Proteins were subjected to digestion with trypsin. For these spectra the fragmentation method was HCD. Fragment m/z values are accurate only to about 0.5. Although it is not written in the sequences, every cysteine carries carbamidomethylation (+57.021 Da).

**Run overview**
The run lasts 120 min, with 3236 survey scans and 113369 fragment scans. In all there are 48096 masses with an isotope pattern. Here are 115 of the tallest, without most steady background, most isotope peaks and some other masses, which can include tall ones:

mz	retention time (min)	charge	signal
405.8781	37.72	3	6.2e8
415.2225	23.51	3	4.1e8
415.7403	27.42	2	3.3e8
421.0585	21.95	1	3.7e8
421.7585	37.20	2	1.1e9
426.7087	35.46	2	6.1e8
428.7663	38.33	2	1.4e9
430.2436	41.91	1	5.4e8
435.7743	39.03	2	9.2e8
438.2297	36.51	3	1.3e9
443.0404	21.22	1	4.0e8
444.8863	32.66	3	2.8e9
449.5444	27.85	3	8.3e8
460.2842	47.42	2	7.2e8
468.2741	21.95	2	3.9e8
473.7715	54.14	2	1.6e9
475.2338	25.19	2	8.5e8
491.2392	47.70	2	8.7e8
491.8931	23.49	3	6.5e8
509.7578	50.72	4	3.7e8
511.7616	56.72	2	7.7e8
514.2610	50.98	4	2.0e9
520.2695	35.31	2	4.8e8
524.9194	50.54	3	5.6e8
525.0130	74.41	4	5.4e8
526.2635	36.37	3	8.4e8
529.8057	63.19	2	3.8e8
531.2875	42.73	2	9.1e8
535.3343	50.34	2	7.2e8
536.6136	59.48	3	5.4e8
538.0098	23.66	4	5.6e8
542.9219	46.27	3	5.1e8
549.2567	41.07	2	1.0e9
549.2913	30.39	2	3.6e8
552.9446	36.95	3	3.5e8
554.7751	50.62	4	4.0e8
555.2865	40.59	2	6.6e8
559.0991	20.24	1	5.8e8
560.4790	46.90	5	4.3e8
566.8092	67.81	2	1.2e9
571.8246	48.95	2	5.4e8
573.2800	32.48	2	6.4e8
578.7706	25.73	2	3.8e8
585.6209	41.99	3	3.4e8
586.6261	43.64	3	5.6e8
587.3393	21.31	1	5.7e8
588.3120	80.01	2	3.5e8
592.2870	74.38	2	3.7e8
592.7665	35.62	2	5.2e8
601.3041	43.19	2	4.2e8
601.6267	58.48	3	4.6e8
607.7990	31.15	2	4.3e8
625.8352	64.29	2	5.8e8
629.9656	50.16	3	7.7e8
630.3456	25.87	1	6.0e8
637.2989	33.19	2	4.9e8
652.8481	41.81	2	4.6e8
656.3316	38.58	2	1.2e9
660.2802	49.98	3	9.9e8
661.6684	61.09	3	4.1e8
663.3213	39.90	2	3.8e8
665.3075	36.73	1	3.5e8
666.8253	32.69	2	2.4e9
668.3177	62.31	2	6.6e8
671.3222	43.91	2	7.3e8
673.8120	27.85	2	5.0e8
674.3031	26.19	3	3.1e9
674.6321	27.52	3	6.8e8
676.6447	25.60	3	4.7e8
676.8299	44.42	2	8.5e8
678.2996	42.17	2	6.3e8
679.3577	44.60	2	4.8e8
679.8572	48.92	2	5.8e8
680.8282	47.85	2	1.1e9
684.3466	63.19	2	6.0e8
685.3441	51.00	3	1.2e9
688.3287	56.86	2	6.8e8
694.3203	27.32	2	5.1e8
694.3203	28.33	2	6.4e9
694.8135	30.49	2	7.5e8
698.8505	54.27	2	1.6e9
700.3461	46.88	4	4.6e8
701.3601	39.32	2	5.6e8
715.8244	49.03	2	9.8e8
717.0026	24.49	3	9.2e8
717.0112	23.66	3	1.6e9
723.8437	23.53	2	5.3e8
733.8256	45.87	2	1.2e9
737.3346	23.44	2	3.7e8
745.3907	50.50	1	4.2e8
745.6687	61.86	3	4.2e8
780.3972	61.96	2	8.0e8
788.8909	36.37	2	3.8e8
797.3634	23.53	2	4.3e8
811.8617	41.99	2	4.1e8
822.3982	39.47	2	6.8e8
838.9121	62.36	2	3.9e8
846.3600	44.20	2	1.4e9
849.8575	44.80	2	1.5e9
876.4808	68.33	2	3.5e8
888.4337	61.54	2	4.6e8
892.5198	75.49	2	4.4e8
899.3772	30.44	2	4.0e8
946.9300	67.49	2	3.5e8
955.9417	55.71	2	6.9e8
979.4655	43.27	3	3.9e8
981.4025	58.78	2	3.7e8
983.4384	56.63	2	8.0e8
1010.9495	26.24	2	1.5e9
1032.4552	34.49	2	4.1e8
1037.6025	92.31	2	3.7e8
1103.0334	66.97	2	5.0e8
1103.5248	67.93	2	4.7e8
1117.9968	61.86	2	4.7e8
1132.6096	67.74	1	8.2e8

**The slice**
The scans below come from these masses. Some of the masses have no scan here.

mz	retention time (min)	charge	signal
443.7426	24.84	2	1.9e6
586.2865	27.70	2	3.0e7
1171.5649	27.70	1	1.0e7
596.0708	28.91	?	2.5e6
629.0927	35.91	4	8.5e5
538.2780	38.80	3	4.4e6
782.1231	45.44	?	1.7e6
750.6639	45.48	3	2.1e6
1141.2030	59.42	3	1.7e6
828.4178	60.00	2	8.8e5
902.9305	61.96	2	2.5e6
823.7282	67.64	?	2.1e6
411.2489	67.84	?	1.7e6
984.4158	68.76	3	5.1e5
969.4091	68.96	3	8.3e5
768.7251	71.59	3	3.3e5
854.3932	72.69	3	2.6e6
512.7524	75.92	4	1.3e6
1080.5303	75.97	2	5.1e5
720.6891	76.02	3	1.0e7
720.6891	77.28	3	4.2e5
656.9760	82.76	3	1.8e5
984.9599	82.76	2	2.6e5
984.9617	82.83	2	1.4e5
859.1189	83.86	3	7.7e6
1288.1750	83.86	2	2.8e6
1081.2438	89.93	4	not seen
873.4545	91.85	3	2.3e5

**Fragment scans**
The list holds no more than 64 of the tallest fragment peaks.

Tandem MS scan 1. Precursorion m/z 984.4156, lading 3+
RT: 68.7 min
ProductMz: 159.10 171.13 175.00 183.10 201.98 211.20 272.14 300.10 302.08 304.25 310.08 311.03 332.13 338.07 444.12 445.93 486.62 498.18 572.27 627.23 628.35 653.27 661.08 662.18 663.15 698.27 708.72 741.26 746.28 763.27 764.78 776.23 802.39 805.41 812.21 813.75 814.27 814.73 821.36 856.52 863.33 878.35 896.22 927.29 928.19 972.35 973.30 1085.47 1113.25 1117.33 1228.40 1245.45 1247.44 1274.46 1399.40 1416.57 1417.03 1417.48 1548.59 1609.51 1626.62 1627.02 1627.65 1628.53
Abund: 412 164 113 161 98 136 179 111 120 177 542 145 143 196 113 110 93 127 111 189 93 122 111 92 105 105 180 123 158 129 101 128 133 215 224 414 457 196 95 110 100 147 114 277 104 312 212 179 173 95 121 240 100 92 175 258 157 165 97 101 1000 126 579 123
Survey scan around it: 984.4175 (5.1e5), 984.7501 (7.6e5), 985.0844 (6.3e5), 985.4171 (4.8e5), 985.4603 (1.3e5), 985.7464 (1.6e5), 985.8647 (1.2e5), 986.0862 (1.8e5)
Match: (carb)-MYCGADGEWLVPIGNCLCNAGHEER (85%) / none of these (15%)
Peak annotations: y2 304.25, y5 627.23, y6 698.27, y7 812.21, y8 972.35, y8^2 486.62, y9 1085.47, y10 1245.45, y12 1416.57, y12^2 708.72, y14 1626.62, y14^2 814.27, y15^2 863.33, y20^3 776.23, b2 338.07, b3 498.18, b6 741.26, b8 927.29, b9 1113.25, y10-NH3 1228.40, a2 310.08, b1 or y1 175.00, imm W 159.10, y5 iso1 628.35, b8 iso1 928.19, y8 iso1 973.30

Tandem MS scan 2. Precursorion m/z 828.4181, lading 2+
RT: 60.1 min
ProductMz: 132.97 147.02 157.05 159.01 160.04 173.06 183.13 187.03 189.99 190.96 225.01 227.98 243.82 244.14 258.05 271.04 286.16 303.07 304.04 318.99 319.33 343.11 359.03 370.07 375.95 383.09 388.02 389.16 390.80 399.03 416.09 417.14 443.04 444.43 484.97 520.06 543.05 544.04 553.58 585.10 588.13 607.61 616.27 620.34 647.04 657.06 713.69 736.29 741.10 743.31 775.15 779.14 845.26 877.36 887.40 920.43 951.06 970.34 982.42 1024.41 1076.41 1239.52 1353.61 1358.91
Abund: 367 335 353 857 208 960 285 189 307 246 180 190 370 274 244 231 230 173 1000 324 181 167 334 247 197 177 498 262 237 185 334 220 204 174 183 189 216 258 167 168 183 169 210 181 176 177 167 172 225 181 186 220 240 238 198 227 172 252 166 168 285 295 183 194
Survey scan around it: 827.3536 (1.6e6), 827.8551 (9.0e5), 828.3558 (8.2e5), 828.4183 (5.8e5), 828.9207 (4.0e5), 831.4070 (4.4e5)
Match: (carb)-FLIYAQDKETQEK (85%) / none of these (15%)
Peak annotations: y1 147.02, y7 877.36, y9 1076.41, y10 1239.52, y10^2 620.34, b1 190.96, b2 304.04, b3 417.14, y2-H2O 258.05, y5-H2O 616.27, b2-H2O 286.16

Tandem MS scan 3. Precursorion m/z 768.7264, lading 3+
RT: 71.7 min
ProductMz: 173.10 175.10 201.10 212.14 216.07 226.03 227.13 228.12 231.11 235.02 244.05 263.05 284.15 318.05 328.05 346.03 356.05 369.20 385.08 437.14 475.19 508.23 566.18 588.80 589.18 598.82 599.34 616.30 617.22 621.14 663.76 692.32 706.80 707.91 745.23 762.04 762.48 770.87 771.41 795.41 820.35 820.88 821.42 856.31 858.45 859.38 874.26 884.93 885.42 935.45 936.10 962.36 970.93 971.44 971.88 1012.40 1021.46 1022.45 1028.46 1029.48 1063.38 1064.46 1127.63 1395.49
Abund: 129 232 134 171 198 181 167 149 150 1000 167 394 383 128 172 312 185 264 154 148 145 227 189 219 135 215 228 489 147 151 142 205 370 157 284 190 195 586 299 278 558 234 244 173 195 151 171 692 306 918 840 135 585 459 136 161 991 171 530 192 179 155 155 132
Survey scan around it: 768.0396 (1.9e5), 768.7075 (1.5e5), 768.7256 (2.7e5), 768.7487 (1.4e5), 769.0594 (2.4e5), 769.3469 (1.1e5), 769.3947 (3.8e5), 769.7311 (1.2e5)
Match: DFTATEVQSESALLTWRPPR (99%)
Peak annotations: y1 175.10, y3 369.20, y10^2 599.34, y11^2 663.76, y12^2 706.80, y13^2 770.87, y14^2 820.35, y15^2 884.93, y16^2 935.45, y17^2 970.93, y18^2 1021.46, b2 263.05, y6-NH3 795.41, b3-H2O 346.03, a2 235.02, y4-NH3 or a5 508.23

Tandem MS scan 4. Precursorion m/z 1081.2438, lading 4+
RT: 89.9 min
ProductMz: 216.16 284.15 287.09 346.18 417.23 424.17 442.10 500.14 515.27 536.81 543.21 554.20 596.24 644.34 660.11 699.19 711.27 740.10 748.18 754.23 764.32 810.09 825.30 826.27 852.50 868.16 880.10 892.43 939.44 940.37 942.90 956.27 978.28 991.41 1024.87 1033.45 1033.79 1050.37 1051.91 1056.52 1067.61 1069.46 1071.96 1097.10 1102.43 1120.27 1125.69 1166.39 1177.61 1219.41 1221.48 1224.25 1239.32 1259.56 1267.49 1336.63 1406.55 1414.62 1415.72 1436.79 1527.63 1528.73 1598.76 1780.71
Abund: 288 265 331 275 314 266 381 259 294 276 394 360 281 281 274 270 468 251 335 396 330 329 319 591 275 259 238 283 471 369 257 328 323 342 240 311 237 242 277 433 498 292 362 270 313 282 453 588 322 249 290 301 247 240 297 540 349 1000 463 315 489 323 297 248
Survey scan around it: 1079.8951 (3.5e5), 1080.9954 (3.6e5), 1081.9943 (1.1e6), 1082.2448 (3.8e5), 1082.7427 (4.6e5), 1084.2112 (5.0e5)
Match: N(deam)GNLQYDLHYWLGNECSQDESGAAAIFTVQLDDHLNGR (65%) / NGN(deam)LQYDLHYWLGNECSQDESGAAAIFTVQLDDHLNGR (25%) / none of these (10%)
These differ only in where the modification sits.
Peak annotations for the leading candidate: y3 346.18, y5 596.24, y6 711.27, y7 826.27, y8 939.44, y9 1067.61, y10 1166.39, y11 1267.49, y12 1414.62, y13 1527.63, y13^2 764.32, y14 1598.76, y18^2 942.90, b3 287.09, b9 1056.52, b17^2 1033.45, y9-NH3 1050.37, y17-NH3 1780.71, a5 500.14, y21-H2O^2 or y21-NH3^2 1120.27, b10 or b20^2 1219.41, y12 iso1 1415.72, y13 iso1 1528.73

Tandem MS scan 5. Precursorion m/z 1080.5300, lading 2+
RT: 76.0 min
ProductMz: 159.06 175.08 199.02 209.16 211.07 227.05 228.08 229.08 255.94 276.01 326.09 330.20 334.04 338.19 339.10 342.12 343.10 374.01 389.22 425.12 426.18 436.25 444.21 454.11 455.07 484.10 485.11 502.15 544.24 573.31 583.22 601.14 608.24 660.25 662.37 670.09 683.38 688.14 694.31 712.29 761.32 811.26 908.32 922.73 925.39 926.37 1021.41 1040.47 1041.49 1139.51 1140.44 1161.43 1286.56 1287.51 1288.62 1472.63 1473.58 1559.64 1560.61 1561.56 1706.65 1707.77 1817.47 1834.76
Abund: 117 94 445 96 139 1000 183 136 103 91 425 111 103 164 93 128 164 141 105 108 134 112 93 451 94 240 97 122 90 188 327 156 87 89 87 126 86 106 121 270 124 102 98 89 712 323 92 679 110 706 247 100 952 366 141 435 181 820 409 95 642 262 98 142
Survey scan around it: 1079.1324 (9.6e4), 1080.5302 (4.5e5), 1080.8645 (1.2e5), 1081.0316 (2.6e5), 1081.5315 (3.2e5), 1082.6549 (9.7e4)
Match: PEVQFSWFVDNVEVHTAR (99%)
Peak annotations: y1 175.08, y4 484.10, y5 583.22, y6 712.29, y7 811.26, y8 925.39, y9 1040.47, y10 1139.51, y11 1286.56, y12 1472.63, y13 1559.64, y14 1706.65, y15 1834.76, b2 227.05, b3 326.09, b4 454.11, b5 601.14, b6 688.14, b8 1021.41, y6-H2O 694.31, y8-NH3 908.32, b4-H2O 436.25, b6-H2O 670.09, a2 199.02, a4 426.18, a5 573.31, a6 660.25, imm W 159.06, b4 iso1 455.07, y4 iso1 485.11, y8 iso1 926.37, y9 iso1 1041.49, y10 iso1 1140.44, y11 iso1 1287.51, y12 iso1 1473.58, y13 iso1 1560.61, y14 iso1 1707.77

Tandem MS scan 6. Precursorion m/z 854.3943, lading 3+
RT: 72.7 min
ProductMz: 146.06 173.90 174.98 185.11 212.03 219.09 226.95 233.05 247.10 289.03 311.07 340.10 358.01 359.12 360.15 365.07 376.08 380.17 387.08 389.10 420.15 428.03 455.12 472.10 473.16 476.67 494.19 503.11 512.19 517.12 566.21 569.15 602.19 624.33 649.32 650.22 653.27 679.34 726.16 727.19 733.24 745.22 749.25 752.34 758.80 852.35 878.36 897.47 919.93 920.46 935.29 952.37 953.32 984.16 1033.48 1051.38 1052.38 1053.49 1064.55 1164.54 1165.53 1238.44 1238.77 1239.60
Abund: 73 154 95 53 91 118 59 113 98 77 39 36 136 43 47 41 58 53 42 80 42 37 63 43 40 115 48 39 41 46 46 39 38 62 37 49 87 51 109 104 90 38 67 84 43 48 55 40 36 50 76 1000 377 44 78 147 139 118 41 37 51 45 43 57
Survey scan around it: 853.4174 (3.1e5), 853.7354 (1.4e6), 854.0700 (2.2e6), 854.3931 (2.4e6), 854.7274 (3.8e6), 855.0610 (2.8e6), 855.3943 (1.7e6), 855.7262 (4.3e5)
Match: VFYPELGNIGCM(ox)IVPECNNYR (99%)
Peak annotations: y4 566.21, y5 726.16, y7 952.37, y7^2 476.67, y8 1051.38, y9 1164.54, y14^2 878.36, b2 247.10, b6 749.25, b8 920.46, b9 1033.48, y7-NH3 935.29, a2 219.09, y7 iso1 953.32

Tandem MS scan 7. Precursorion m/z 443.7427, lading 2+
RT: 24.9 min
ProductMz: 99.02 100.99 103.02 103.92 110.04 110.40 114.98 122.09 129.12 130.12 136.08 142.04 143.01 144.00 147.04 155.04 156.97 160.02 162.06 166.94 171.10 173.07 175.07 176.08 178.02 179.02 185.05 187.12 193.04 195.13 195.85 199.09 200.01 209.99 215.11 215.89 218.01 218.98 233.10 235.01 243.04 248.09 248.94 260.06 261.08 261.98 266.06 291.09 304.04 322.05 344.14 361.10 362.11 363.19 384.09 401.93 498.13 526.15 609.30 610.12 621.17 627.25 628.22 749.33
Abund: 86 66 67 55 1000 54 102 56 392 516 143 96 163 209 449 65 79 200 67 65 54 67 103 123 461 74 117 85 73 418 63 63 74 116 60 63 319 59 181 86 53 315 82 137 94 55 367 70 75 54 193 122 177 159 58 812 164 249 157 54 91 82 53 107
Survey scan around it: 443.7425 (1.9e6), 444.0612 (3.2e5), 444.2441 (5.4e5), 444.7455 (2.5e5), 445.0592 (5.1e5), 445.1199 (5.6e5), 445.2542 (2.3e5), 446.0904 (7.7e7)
Match: HGAPYTLK (99%)
Peak annotations: y1 147.04, y2 260.06, y3 361.10, y5 621.17, y7 749.33, b2 195.13, b3 266.06, b5 526.15, b6 627.25, y1-H2O 129.12, y2-NH3 243.04, y3-NH3 344.14, b3-H2O 248.09, b6-H2O 609.30, a2 166.94, imm Y 136.08, b6-H2O iso1 610.12

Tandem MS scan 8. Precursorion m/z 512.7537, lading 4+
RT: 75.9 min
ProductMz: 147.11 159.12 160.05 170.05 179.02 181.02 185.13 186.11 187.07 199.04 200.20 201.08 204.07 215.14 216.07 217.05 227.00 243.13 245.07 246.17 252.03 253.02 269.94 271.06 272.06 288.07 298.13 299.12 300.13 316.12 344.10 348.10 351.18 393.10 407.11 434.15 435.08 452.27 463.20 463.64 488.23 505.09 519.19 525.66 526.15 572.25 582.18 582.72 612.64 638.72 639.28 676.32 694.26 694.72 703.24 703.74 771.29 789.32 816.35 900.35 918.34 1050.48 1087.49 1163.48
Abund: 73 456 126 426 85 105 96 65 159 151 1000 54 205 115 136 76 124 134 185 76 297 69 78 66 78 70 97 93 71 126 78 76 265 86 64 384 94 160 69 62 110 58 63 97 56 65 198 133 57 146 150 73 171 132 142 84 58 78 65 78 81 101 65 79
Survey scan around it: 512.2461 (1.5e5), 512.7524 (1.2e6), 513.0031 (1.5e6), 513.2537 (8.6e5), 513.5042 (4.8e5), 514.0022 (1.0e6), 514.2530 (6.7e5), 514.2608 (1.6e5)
Match: unassigned

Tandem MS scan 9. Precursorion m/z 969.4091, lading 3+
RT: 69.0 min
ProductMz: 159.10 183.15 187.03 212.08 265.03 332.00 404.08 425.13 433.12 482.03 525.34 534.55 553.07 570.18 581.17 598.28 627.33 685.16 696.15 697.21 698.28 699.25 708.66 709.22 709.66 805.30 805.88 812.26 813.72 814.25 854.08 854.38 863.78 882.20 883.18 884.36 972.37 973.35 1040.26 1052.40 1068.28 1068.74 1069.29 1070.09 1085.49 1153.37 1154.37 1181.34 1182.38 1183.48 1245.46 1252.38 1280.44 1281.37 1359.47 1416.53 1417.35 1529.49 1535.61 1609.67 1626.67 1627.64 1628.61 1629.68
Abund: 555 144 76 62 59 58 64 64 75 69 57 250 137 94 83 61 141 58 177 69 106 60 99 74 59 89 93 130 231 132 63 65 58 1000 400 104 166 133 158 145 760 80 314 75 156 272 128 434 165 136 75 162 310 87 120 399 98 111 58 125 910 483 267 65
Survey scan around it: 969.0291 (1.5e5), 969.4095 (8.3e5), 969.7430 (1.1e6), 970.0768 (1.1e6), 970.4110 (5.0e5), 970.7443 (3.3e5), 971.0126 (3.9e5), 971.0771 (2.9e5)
Relative to scan 1, this peptide measures about 45.02 Da lighter. The peaks in common include scan 1's y7, y8, y9, y10, y12, y12^2, y14 and y15^2. Shifted by that mass: that scan's b6 to 696.15, b8 to 882.20, b9 to 1068.28.
Match: M(ox)YCGAD(-h2o)GEWLVPIGNCLCNAGHEER (70%) / M(ox)YCGADGE(-h2o)WLVPIGNCLCNAGHEER (15%) / none of these (15%)
These differ only in where the modification sits.
Peak annotations for the leading candidate: y3 433.12, y4 570.18, y5 627.33, y6 698.28, y7 812.26, y8 972.37, y9 1085.49, y10 1245.46, y11 1359.47, y12 1416.53, y12^2 708.66, y13 1529.49, y14 1626.67, y14^2 813.72, y15^2 863.78, b6 696.15, b8 882.20, b9 1068.28, b10 1181.34, b11 1280.44, y14-NH3 1609.67, b5-H2O 581.17, a9 1040.26, a10 1153.37, a11 1252.38, y14-NH3^2 or y14-H2O^2 805.30, imm W 159.10, b6 iso1 697.21, y6 iso1 699.25, b8 iso1 883.18, b10 iso1 1182.38, b11 iso1 1281.37, y12 iso1 1417.35, y14 iso1 1627.64

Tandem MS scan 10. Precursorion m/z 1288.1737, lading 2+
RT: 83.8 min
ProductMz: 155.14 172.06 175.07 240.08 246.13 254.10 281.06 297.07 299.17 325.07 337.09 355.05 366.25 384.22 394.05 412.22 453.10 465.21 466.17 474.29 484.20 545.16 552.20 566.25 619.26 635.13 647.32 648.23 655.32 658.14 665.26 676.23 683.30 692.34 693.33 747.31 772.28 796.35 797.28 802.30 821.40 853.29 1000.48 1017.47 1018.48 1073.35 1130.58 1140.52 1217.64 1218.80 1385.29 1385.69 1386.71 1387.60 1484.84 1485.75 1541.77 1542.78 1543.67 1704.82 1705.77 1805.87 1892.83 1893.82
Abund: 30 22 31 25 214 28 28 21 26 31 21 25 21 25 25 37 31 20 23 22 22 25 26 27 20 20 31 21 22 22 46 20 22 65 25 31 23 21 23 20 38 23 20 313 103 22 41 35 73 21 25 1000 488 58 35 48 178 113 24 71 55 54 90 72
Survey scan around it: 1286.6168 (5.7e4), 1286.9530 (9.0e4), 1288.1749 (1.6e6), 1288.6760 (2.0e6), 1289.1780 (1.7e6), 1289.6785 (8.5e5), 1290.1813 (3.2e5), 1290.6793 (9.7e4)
Match: VTASGPGLSTYGVPASLPVEFAIDAR (99%)
Peak annotations: y1 175.07, y2 246.13, y4 474.29, y5 545.16, y6 692.34, y7 821.40, y9 1017.47, y10 1130.58, y11 1217.64, y13 1385.69, y14 1484.84, y15 1541.77, y16 1704.82, y17 1805.87, y18 1892.83, b8 683.30, y9-NH3 1000.48, b3-H2O 254.10, b7-H2O 552.20, b8-H2O 665.26, b12-H2O 1073.35, a8 655.32, y9 iso1 1018.48, y11 iso1 1218.80, y13 iso1 1386.71, y15 iso1 1542.78, y16 iso1 1705.77, y18 iso1 1893.82

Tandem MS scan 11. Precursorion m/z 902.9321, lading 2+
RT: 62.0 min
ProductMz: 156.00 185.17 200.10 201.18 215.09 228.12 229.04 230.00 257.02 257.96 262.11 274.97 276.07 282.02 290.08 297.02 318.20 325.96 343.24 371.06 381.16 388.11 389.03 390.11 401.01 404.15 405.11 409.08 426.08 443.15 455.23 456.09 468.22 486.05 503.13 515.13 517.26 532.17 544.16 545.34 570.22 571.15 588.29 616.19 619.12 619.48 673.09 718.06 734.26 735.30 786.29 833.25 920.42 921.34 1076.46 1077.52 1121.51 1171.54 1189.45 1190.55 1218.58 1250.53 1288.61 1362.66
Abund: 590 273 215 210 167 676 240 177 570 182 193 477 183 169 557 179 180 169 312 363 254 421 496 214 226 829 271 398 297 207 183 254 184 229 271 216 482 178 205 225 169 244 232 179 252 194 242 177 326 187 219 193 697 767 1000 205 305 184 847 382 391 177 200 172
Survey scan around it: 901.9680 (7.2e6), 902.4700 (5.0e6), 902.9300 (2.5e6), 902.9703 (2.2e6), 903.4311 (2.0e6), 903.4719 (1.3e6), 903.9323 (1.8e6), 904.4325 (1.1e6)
Match: LNCEVLGVSVDSQFTH (99%)
Peak annotations: y1 156.00, y2 257.02, y3 404.15, y4 532.17, y5 619.12, y6 734.26, y7 833.25, y8 920.42, y10 1076.46, y11 1189.45, y12 1288.61, b2 228.12, b3 388.11, b4 517.26, b5 616.19, b7 786.29, y4-NH3 515.13, y11-H2O 1171.54, b3-NH3 371.06, a2 200.10, a5 588.29, y3 iso1 405.11, y6 iso1 735.30, y10 iso1 1077.52, y11 iso1 1190.55

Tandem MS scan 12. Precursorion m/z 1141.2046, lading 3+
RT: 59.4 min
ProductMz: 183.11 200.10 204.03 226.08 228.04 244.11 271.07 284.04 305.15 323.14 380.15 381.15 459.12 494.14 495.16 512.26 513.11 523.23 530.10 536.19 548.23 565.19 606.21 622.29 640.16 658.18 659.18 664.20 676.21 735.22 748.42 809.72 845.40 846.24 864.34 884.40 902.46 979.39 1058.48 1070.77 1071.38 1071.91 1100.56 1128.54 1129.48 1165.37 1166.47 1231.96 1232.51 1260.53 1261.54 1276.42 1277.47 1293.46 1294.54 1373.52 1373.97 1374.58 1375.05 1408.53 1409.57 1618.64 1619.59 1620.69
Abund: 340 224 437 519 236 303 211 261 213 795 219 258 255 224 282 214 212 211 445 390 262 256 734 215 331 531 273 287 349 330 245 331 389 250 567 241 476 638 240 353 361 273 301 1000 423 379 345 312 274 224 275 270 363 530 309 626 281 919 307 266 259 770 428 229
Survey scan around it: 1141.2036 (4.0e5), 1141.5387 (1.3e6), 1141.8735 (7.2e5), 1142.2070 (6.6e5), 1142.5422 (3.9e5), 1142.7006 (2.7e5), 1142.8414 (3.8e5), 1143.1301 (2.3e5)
Match: SGSGTSAQPEGPPKPPGSLAPLDQWDEAQCASAK (99%)
Peak annotations: y3 305.15, y5 536.19, y6 664.20, y7 735.22, y8 864.34, y9 979.39, y10 1165.37, y11 1293.46, y12 1408.53, y14 1618.64, y15^2 845.40, y20^2 1071.38, y23^2 1231.96, y24^2 1260.53, y26^2 1373.52, b7 548.23, b8 676.21, y2-H2O 200.10, y11-NH3 1276.42, b4-H2O 271.07, b6-H2O 459.12, b8-H2O 658.18, b10-H2O 884.40, a3 204.03, b20^2 or b10 902.46, y10 iso1 1166.47, y11 iso1 1294.54, y12 iso1 1409.57, y14 iso1 1619.59

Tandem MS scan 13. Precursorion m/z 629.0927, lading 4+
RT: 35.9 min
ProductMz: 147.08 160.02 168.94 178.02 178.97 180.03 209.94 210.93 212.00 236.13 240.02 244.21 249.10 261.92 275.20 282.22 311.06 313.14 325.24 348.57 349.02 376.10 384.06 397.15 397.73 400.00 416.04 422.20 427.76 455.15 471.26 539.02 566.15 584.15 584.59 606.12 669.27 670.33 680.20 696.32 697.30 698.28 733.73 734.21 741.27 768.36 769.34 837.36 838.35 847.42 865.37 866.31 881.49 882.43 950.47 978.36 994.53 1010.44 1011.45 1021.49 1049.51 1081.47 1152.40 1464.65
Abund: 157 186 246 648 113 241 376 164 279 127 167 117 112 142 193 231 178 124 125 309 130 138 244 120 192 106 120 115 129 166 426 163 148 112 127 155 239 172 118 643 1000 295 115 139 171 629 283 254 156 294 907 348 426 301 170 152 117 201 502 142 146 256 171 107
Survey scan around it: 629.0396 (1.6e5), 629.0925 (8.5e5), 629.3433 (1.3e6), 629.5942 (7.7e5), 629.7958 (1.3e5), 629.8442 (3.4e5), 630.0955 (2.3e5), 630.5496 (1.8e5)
Match: SPRPTSAPAIAPSQAAEGGAPGAPVKK (99%)
Peak annotations: y1 147.08, y2 275.20, y4 471.26, y4^2 236.13, y7 696.32, y10 881.49, y11 1010.44, y12 1081.47, y14^3 427.76, y16 1464.65, y17^2 768.36, b7 697.30, b8^2 397.73, b9 865.37, b11 1049.51, b7-NH3 680.20, b9-H2O 847.42, a3 313.14, a7 669.27, a10 950.47, a11 1021.49, b7^2 or y7^2 349.02, b7 iso1 698.28, b9 iso1 866.31, y10 iso1 882.43

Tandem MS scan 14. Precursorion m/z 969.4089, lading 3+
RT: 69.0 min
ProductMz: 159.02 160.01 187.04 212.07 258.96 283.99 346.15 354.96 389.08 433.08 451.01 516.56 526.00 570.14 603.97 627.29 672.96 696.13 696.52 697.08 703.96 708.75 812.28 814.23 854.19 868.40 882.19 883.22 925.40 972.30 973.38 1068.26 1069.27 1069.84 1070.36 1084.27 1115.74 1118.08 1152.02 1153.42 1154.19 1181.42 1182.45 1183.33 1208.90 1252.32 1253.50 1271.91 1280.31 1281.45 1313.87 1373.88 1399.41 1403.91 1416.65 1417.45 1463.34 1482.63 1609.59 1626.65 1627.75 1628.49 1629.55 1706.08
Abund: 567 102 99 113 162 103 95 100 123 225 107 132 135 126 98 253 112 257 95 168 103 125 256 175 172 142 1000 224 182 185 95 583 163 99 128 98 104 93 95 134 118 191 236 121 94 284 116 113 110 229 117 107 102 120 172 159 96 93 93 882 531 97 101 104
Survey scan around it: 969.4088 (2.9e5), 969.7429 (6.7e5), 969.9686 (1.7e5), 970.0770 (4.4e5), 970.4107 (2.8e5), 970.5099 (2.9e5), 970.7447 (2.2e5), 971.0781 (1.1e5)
Match: M(ox)YCGAD(-h2o)GEWLVPIGNCLCNAGHEER (35%) / M(ox)YCGADGE(-h2o)WLVPIGNCLCNAGHEER (5%) / none of these (60%)
These differ only in where the modification sits.
Peak annotations for the leading candidate: y3 433.08, y4 570.14, y5 627.29, y7 812.28, y8 972.30, y12 1416.65, y12^2 708.75, y14 1626.65, y14^2 814.23, b6 696.13, b8 882.19, b9 1068.26, b11 1280.31, y14-NH3 1609.59, imm W 159.02, b8 iso1 883.22, y8 iso1 973.38, b9 iso1 1069.27, y12 iso1 1417.45, y14 iso1 1627.75

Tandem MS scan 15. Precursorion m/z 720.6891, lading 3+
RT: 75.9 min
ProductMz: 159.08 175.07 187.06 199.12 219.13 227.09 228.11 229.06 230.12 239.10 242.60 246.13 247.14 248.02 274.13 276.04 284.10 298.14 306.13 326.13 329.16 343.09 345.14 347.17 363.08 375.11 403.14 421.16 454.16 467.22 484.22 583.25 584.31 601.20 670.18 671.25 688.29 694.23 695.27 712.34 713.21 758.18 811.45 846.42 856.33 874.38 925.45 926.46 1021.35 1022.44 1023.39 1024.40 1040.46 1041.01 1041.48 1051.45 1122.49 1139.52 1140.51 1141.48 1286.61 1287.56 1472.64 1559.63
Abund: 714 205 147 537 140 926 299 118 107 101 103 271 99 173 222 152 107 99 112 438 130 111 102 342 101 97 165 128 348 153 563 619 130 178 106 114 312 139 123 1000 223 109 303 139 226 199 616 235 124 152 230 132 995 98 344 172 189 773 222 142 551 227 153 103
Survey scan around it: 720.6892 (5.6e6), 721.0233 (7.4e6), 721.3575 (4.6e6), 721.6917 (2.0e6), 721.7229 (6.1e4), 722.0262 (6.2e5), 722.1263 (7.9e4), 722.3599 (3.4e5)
The same neutral mass as scan 5, at another charge and at about the same time. The peaks in common include that scan's y6, y7, y8, y9, y10, y11, y12 and y13.
Match: PEVQFSWFVDNVEVHTAR (99%)
Peak annotations: y1 175.07, y2 246.13, y3 347.17, y4 484.22, y4^2 242.60, y5 583.25, y6 712.34, y7 811.45, y8 925.45, y9 1040.46, y10 1139.52, y11 1286.61, y12 1472.64, y13 1559.63, b2 227.09, b3 326.13, b4 454.16, b5 601.20, b6 688.29, b7 874.38, b8 1021.35, y3-H2O 329.16, y4-NH3 467.22, y6-H2O 694.23, y9-H2O 1022.44, y10-NH3 1122.49, b6-H2O 670.18, b6-NH3 671.25, b7-H2O 856.33, a2 199.12, a3 298.14, a7 846.42, imm W 159.08, y5 iso1 584.31, y6 iso1 713.21, y8 iso1 926.46, y10 iso1 1140.51, y11 iso1 1287.56

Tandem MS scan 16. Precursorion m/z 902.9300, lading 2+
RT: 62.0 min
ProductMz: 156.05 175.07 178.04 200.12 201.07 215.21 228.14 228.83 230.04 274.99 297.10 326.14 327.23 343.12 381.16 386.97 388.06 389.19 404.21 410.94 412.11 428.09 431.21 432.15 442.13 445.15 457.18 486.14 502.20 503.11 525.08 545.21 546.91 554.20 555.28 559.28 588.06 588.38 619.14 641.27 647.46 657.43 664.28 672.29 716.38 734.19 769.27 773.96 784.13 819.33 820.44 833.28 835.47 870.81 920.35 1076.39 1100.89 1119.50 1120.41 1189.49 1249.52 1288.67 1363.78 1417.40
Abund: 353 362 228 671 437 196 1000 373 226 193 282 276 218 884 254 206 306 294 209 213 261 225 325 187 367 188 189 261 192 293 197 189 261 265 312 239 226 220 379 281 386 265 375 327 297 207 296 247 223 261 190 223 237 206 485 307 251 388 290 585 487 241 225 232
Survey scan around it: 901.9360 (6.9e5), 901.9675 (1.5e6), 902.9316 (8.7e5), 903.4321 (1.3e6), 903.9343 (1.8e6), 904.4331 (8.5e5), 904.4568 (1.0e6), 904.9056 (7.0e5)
Same precursor as scan 11 and at about the same time. Shared peaks include scan 11's y3, y5, y6, y7, y8, y10, y11 and y12.
Match: LNCEVLGVSVDSQFTH (99%)
Peak annotations: y1 156.05, y3 404.21, y5 619.14, y6 734.19, y7 833.28, y8 920.35, y10 1076.39, y11 1189.49, y12 1288.67, b2 228.14, b3 388.06, b7-NH3 769.27, a2 200.12

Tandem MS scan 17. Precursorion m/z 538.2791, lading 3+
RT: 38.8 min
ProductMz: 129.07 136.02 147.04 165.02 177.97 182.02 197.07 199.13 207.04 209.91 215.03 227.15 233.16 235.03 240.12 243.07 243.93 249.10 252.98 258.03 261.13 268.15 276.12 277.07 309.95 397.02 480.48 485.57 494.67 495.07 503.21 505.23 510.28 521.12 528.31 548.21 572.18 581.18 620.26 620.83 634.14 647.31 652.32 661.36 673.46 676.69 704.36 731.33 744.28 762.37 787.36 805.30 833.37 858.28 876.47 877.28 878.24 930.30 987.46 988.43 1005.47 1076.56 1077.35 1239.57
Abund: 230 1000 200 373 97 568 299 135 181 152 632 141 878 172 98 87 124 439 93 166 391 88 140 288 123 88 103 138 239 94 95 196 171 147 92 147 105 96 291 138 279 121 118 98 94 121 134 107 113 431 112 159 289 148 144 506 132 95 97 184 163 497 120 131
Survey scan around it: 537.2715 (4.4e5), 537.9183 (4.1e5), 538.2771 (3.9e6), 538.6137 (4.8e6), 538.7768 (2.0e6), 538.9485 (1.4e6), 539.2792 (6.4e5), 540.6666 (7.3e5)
Against scan 2, this peptide measures about 43.01 Da lighter. Recurring here: scan 2's y1, y7, y9, y10 and y10^2. Moved by the same mass: scan 2's b2 to 261.13.
Match: FLIYAQDKETQEK (99%)
Peak annotations: y1 147.04, y2 276.12, y4 505.23, y5 634.14, y6 762.37, y7 877.28, y8 1005.47, y8^2 503.21, y9 1076.56, y10 1239.57, y10^2 620.26, y11^2 676.69, b2 261.13, y1-H2O 129.07, y8-H2O 987.46, y8-NH3 988.43, b2-H2O 243.07, b7-H2O 833.37, a2 233.16, imm Y 136.02, y7 iso1 878.24

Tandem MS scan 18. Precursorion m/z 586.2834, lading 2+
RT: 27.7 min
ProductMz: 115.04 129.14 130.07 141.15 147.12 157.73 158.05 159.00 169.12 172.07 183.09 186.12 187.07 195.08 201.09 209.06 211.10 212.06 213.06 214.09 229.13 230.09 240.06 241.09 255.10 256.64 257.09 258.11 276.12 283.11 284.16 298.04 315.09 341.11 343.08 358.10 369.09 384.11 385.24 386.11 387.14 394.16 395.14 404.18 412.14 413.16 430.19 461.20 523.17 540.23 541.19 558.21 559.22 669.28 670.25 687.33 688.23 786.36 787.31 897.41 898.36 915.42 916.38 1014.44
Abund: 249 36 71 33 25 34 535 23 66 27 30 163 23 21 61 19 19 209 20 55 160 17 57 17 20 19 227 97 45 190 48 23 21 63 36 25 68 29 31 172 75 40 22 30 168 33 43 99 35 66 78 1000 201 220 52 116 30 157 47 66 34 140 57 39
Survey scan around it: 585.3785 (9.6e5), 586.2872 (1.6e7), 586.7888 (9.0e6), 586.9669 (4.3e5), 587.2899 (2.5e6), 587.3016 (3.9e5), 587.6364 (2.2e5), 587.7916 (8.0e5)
Match: (carb)-NVEVEPGQEK (85%) / none of these (15%)
Peak annotations: y1 147.12, y2 276.12, y3 404.18, y4 461.20, y5 558.21, y6 687.33, y7 786.36, y8 915.42, y9 1014.44, b1 158.05, b2 257.09, b3 386.11, y1-H2O 129.14, y5-H2O 540.23, y5-NH3 541.19, y6-H2O 669.28, y8-H2O 897.41, b2-NH3 240.06, b3-NH3 369.09, a2 229.13, a3 358.10, y5 iso1 559.22, y6 iso1 688.23, y7 iso1 787.31, y8 iso1 916.38

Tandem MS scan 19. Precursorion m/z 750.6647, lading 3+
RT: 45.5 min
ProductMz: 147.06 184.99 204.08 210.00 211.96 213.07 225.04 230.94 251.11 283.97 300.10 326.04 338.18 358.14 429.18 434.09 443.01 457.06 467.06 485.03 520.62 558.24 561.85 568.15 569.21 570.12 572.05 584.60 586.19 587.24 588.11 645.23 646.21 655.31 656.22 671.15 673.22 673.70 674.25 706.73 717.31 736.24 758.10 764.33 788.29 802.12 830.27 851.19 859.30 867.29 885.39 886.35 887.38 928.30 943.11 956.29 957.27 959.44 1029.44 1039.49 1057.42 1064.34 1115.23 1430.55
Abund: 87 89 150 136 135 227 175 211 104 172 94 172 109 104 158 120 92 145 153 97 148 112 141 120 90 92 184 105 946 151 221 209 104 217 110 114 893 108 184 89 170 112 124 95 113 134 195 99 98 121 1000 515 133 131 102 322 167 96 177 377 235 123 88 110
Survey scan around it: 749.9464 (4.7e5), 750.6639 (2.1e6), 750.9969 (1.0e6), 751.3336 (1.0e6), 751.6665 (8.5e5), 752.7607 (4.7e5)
Match: RSNVESPDATEEDFTSHIES (99%)
Peak annotations: y4 485.03, y5 572.05, y9 1064.34, b3 358.14, b4 457.06, b5 586.19, b8 885.39, b9 956.29, b10 1057.42, b13 1430.55, y10-H2O^2 588.11, b5-H2O 568.15, b8-H2O 867.29, b13-H2O^2 706.73, a4 429.18, a5 558.24, a6 645.23, b6-H2O or y6-H2O 655.31, y6 or b6 673.22, b5 iso1 587.24, b8 iso1 886.35, b9 iso1 957.27

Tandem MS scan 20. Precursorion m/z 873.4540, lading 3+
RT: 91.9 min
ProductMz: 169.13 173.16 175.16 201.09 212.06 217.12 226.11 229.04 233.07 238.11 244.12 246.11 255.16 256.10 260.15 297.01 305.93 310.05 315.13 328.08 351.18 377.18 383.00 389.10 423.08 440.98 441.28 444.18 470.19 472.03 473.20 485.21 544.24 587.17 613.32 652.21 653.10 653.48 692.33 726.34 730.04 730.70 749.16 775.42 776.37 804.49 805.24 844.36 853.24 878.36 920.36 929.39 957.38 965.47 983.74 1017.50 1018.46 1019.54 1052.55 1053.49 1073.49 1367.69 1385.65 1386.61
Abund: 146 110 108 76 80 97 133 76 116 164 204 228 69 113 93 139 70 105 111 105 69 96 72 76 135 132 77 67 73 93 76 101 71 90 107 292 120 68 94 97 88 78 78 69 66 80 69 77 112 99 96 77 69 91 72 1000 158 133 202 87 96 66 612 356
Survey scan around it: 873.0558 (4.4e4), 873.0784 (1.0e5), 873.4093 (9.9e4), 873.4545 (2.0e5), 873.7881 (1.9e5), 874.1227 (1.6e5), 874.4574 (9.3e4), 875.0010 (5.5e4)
Match: (carb)-VTASGPGLSTYGVPASLPVEFAIDAR (40%) / none of these (60%)
Peak annotations: y1 175.16, y2 246.11, y6 692.33, y8 920.36, y9 1017.50, y13 1385.65, y16^2 853.24, b2 244.12, b3 315.13, b7 613.32, b8 726.34, b22^2 1073.49, y2-NH3 229.04, y13-H2O 1367.69, b2-H2O 226.11, b5-H2O 441.28, y9 iso1 1018.46, y13 iso1 1386.61

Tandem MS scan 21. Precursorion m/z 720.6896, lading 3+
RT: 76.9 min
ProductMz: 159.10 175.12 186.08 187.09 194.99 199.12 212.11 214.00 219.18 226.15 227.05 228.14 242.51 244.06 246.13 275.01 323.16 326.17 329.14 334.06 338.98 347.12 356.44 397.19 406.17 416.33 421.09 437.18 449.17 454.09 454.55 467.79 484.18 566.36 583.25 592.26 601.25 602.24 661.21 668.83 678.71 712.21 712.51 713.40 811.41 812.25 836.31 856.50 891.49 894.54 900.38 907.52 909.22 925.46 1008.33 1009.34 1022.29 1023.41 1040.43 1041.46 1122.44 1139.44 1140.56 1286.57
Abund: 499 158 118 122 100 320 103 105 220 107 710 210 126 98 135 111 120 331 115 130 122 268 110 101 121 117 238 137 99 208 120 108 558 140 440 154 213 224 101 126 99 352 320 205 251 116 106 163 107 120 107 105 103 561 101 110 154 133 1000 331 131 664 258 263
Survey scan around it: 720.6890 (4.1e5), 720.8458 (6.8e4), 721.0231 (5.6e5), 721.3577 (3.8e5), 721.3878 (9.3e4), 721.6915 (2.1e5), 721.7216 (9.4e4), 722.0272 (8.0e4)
Same precursor as scan 15. The peaks in common include that scan's y4^2, y5, y6, y7, y8, y9, y10 and y11.
Match: PEVQFSWFVDNVEVHTAR (99%)
Peak annotations: y1 175.12, y2 246.13, y3 347.12, y4 484.18, y4^2 242.51, y5 583.25, y6 712.21, y7 811.41, y7^2 406.17, y8 925.46, y9 1040.43, y10 1139.44, y11 1286.57, b2 227.05, b3 326.17, b4 454.09, b5 601.25, b15^2 907.52, y3-H2O 329.14, y10-NH3 1122.44, b4-NH3 437.18, a2 199.12, imm W 159.10, y7 iso1 812.25, y9 iso1 1041.46, y10 iso1 1140.56

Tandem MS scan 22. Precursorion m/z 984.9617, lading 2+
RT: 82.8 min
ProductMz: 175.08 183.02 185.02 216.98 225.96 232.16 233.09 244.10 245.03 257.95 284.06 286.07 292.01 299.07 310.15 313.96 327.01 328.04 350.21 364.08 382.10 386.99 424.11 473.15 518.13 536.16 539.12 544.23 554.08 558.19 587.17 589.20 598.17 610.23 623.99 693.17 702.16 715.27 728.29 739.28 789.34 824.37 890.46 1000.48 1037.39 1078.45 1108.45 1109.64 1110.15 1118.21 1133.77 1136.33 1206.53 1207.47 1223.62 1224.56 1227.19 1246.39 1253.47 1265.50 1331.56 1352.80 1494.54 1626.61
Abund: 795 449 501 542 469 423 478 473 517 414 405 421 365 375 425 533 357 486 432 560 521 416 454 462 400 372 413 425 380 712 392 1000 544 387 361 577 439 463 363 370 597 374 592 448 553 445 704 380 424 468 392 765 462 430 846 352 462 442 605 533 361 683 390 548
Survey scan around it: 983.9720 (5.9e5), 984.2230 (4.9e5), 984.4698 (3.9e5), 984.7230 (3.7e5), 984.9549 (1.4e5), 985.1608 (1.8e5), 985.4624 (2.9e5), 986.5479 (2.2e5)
Match: RWGTDEDAFTDILCLR picked at isotope +1 (35%) / none of these (65%)
Peak annotations: y1 175.08, y6 789.34, y7 890.46, y8 1037.39, y9 1108.45, y10 1223.62, y11 1352.80, b9 1078.45, b3-H2O 382.10, b5-H2O 598.17, b6-NH3 728.29, y9 iso1 1109.64, y10 iso1 1224.56

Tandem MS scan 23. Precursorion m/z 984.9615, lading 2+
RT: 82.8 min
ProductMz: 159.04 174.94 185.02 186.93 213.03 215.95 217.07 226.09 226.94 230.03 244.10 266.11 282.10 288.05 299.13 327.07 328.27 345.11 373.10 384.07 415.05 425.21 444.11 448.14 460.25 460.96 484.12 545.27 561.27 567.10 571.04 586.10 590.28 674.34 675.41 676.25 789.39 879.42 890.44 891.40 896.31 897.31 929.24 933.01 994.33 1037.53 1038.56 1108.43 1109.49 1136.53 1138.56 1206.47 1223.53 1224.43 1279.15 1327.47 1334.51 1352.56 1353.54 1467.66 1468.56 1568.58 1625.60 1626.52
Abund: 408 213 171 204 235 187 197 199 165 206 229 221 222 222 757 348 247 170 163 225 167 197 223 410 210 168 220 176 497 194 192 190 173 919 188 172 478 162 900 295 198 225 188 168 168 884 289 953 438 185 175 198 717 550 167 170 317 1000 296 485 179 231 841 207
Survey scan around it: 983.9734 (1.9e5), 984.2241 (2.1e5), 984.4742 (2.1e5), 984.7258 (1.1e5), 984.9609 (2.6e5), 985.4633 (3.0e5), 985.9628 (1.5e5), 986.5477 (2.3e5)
Match: RWGTDEDAFTDILCLR picked at isotope +1 (90%)
Peak annotations: y1 174.94, y2 288.05, y3 448.14, y4 561.27, y5 674.34, y6 789.39, y7 890.44, y8 1037.53, y9 1108.43, y10 1223.53, y11 1352.56, y12 1467.66, y13 1568.58, y14 1625.60, b10^2 590.28, y10-NH3 1206.47, b4-NH3 484.12, b15^2 or y15-H2O^2 897.31, imm W 159.04, y5 iso1 675.41, y7 iso1 891.40, y8 iso1 1038.56, y9 iso1 1109.49, y10 iso1 1224.43, y11 iso1 1353.54, y12 iso1 1468.56, y14 iso1 1626.52

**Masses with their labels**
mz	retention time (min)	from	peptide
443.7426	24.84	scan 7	HGAPYTLK
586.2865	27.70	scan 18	(carb)-NVEVEPGQEK
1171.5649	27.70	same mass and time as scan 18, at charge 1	(carb)-NVEVEPGQEK
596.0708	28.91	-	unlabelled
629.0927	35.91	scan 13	SPRPTSAPAIAPSQAAEGGAPGAPVKK
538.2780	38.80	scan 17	FLIYAQDKETQEK
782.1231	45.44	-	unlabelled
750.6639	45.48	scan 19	RSNVESPDATEEDFTSHIES
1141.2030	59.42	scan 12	SGSGTSAQPEGPPKPPGSLAPLDQWDEAQCASAK
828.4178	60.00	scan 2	(carb)-FLIYAQDKETQEK
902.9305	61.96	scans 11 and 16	LNCEVLGVSVDSQFTH
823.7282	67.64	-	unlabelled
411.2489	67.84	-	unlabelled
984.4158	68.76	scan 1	(carb)-MYCGADGEWLVPIGNCLCNAGHEER
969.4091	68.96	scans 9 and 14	M(ox)YCGAD(-h2o)GEWLVPIGNCLCNAGHEER (site uncertain)
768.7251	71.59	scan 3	DFTATEVQSESALLTWRPPR
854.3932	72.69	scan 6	VFYPELGNIGCM(ox)IVPECNNYR
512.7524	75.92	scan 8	unlabelled
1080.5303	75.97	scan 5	PEVQFSWFVDNVEVHTAR
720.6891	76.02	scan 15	PEVQFSWFVDNVEVHTAR
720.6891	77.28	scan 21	PEVQFSWFVDNVEVHTAR
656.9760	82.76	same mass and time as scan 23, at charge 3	RWGTDEDAFTDILCLR picked at isotope +1
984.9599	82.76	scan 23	RWGTDEDAFTDILCLR picked at isotope +1
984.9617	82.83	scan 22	RWGTDEDAFTDILCLR picked at isotope +1 (only a guess)
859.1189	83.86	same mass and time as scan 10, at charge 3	VTASGPGLSTYGVPASLPVEFAIDAR
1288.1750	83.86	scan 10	VTASGPGLSTYGVPASLPVEFAIDAR
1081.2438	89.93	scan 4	N(deam)GNLQYDLHYWLGNECSQDESGAAAIFTVQLDDHLNGR (site uncertain)
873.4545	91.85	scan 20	(carb)-VTASGPGLSTYGVPASLPVEFAIDAR (only a guess)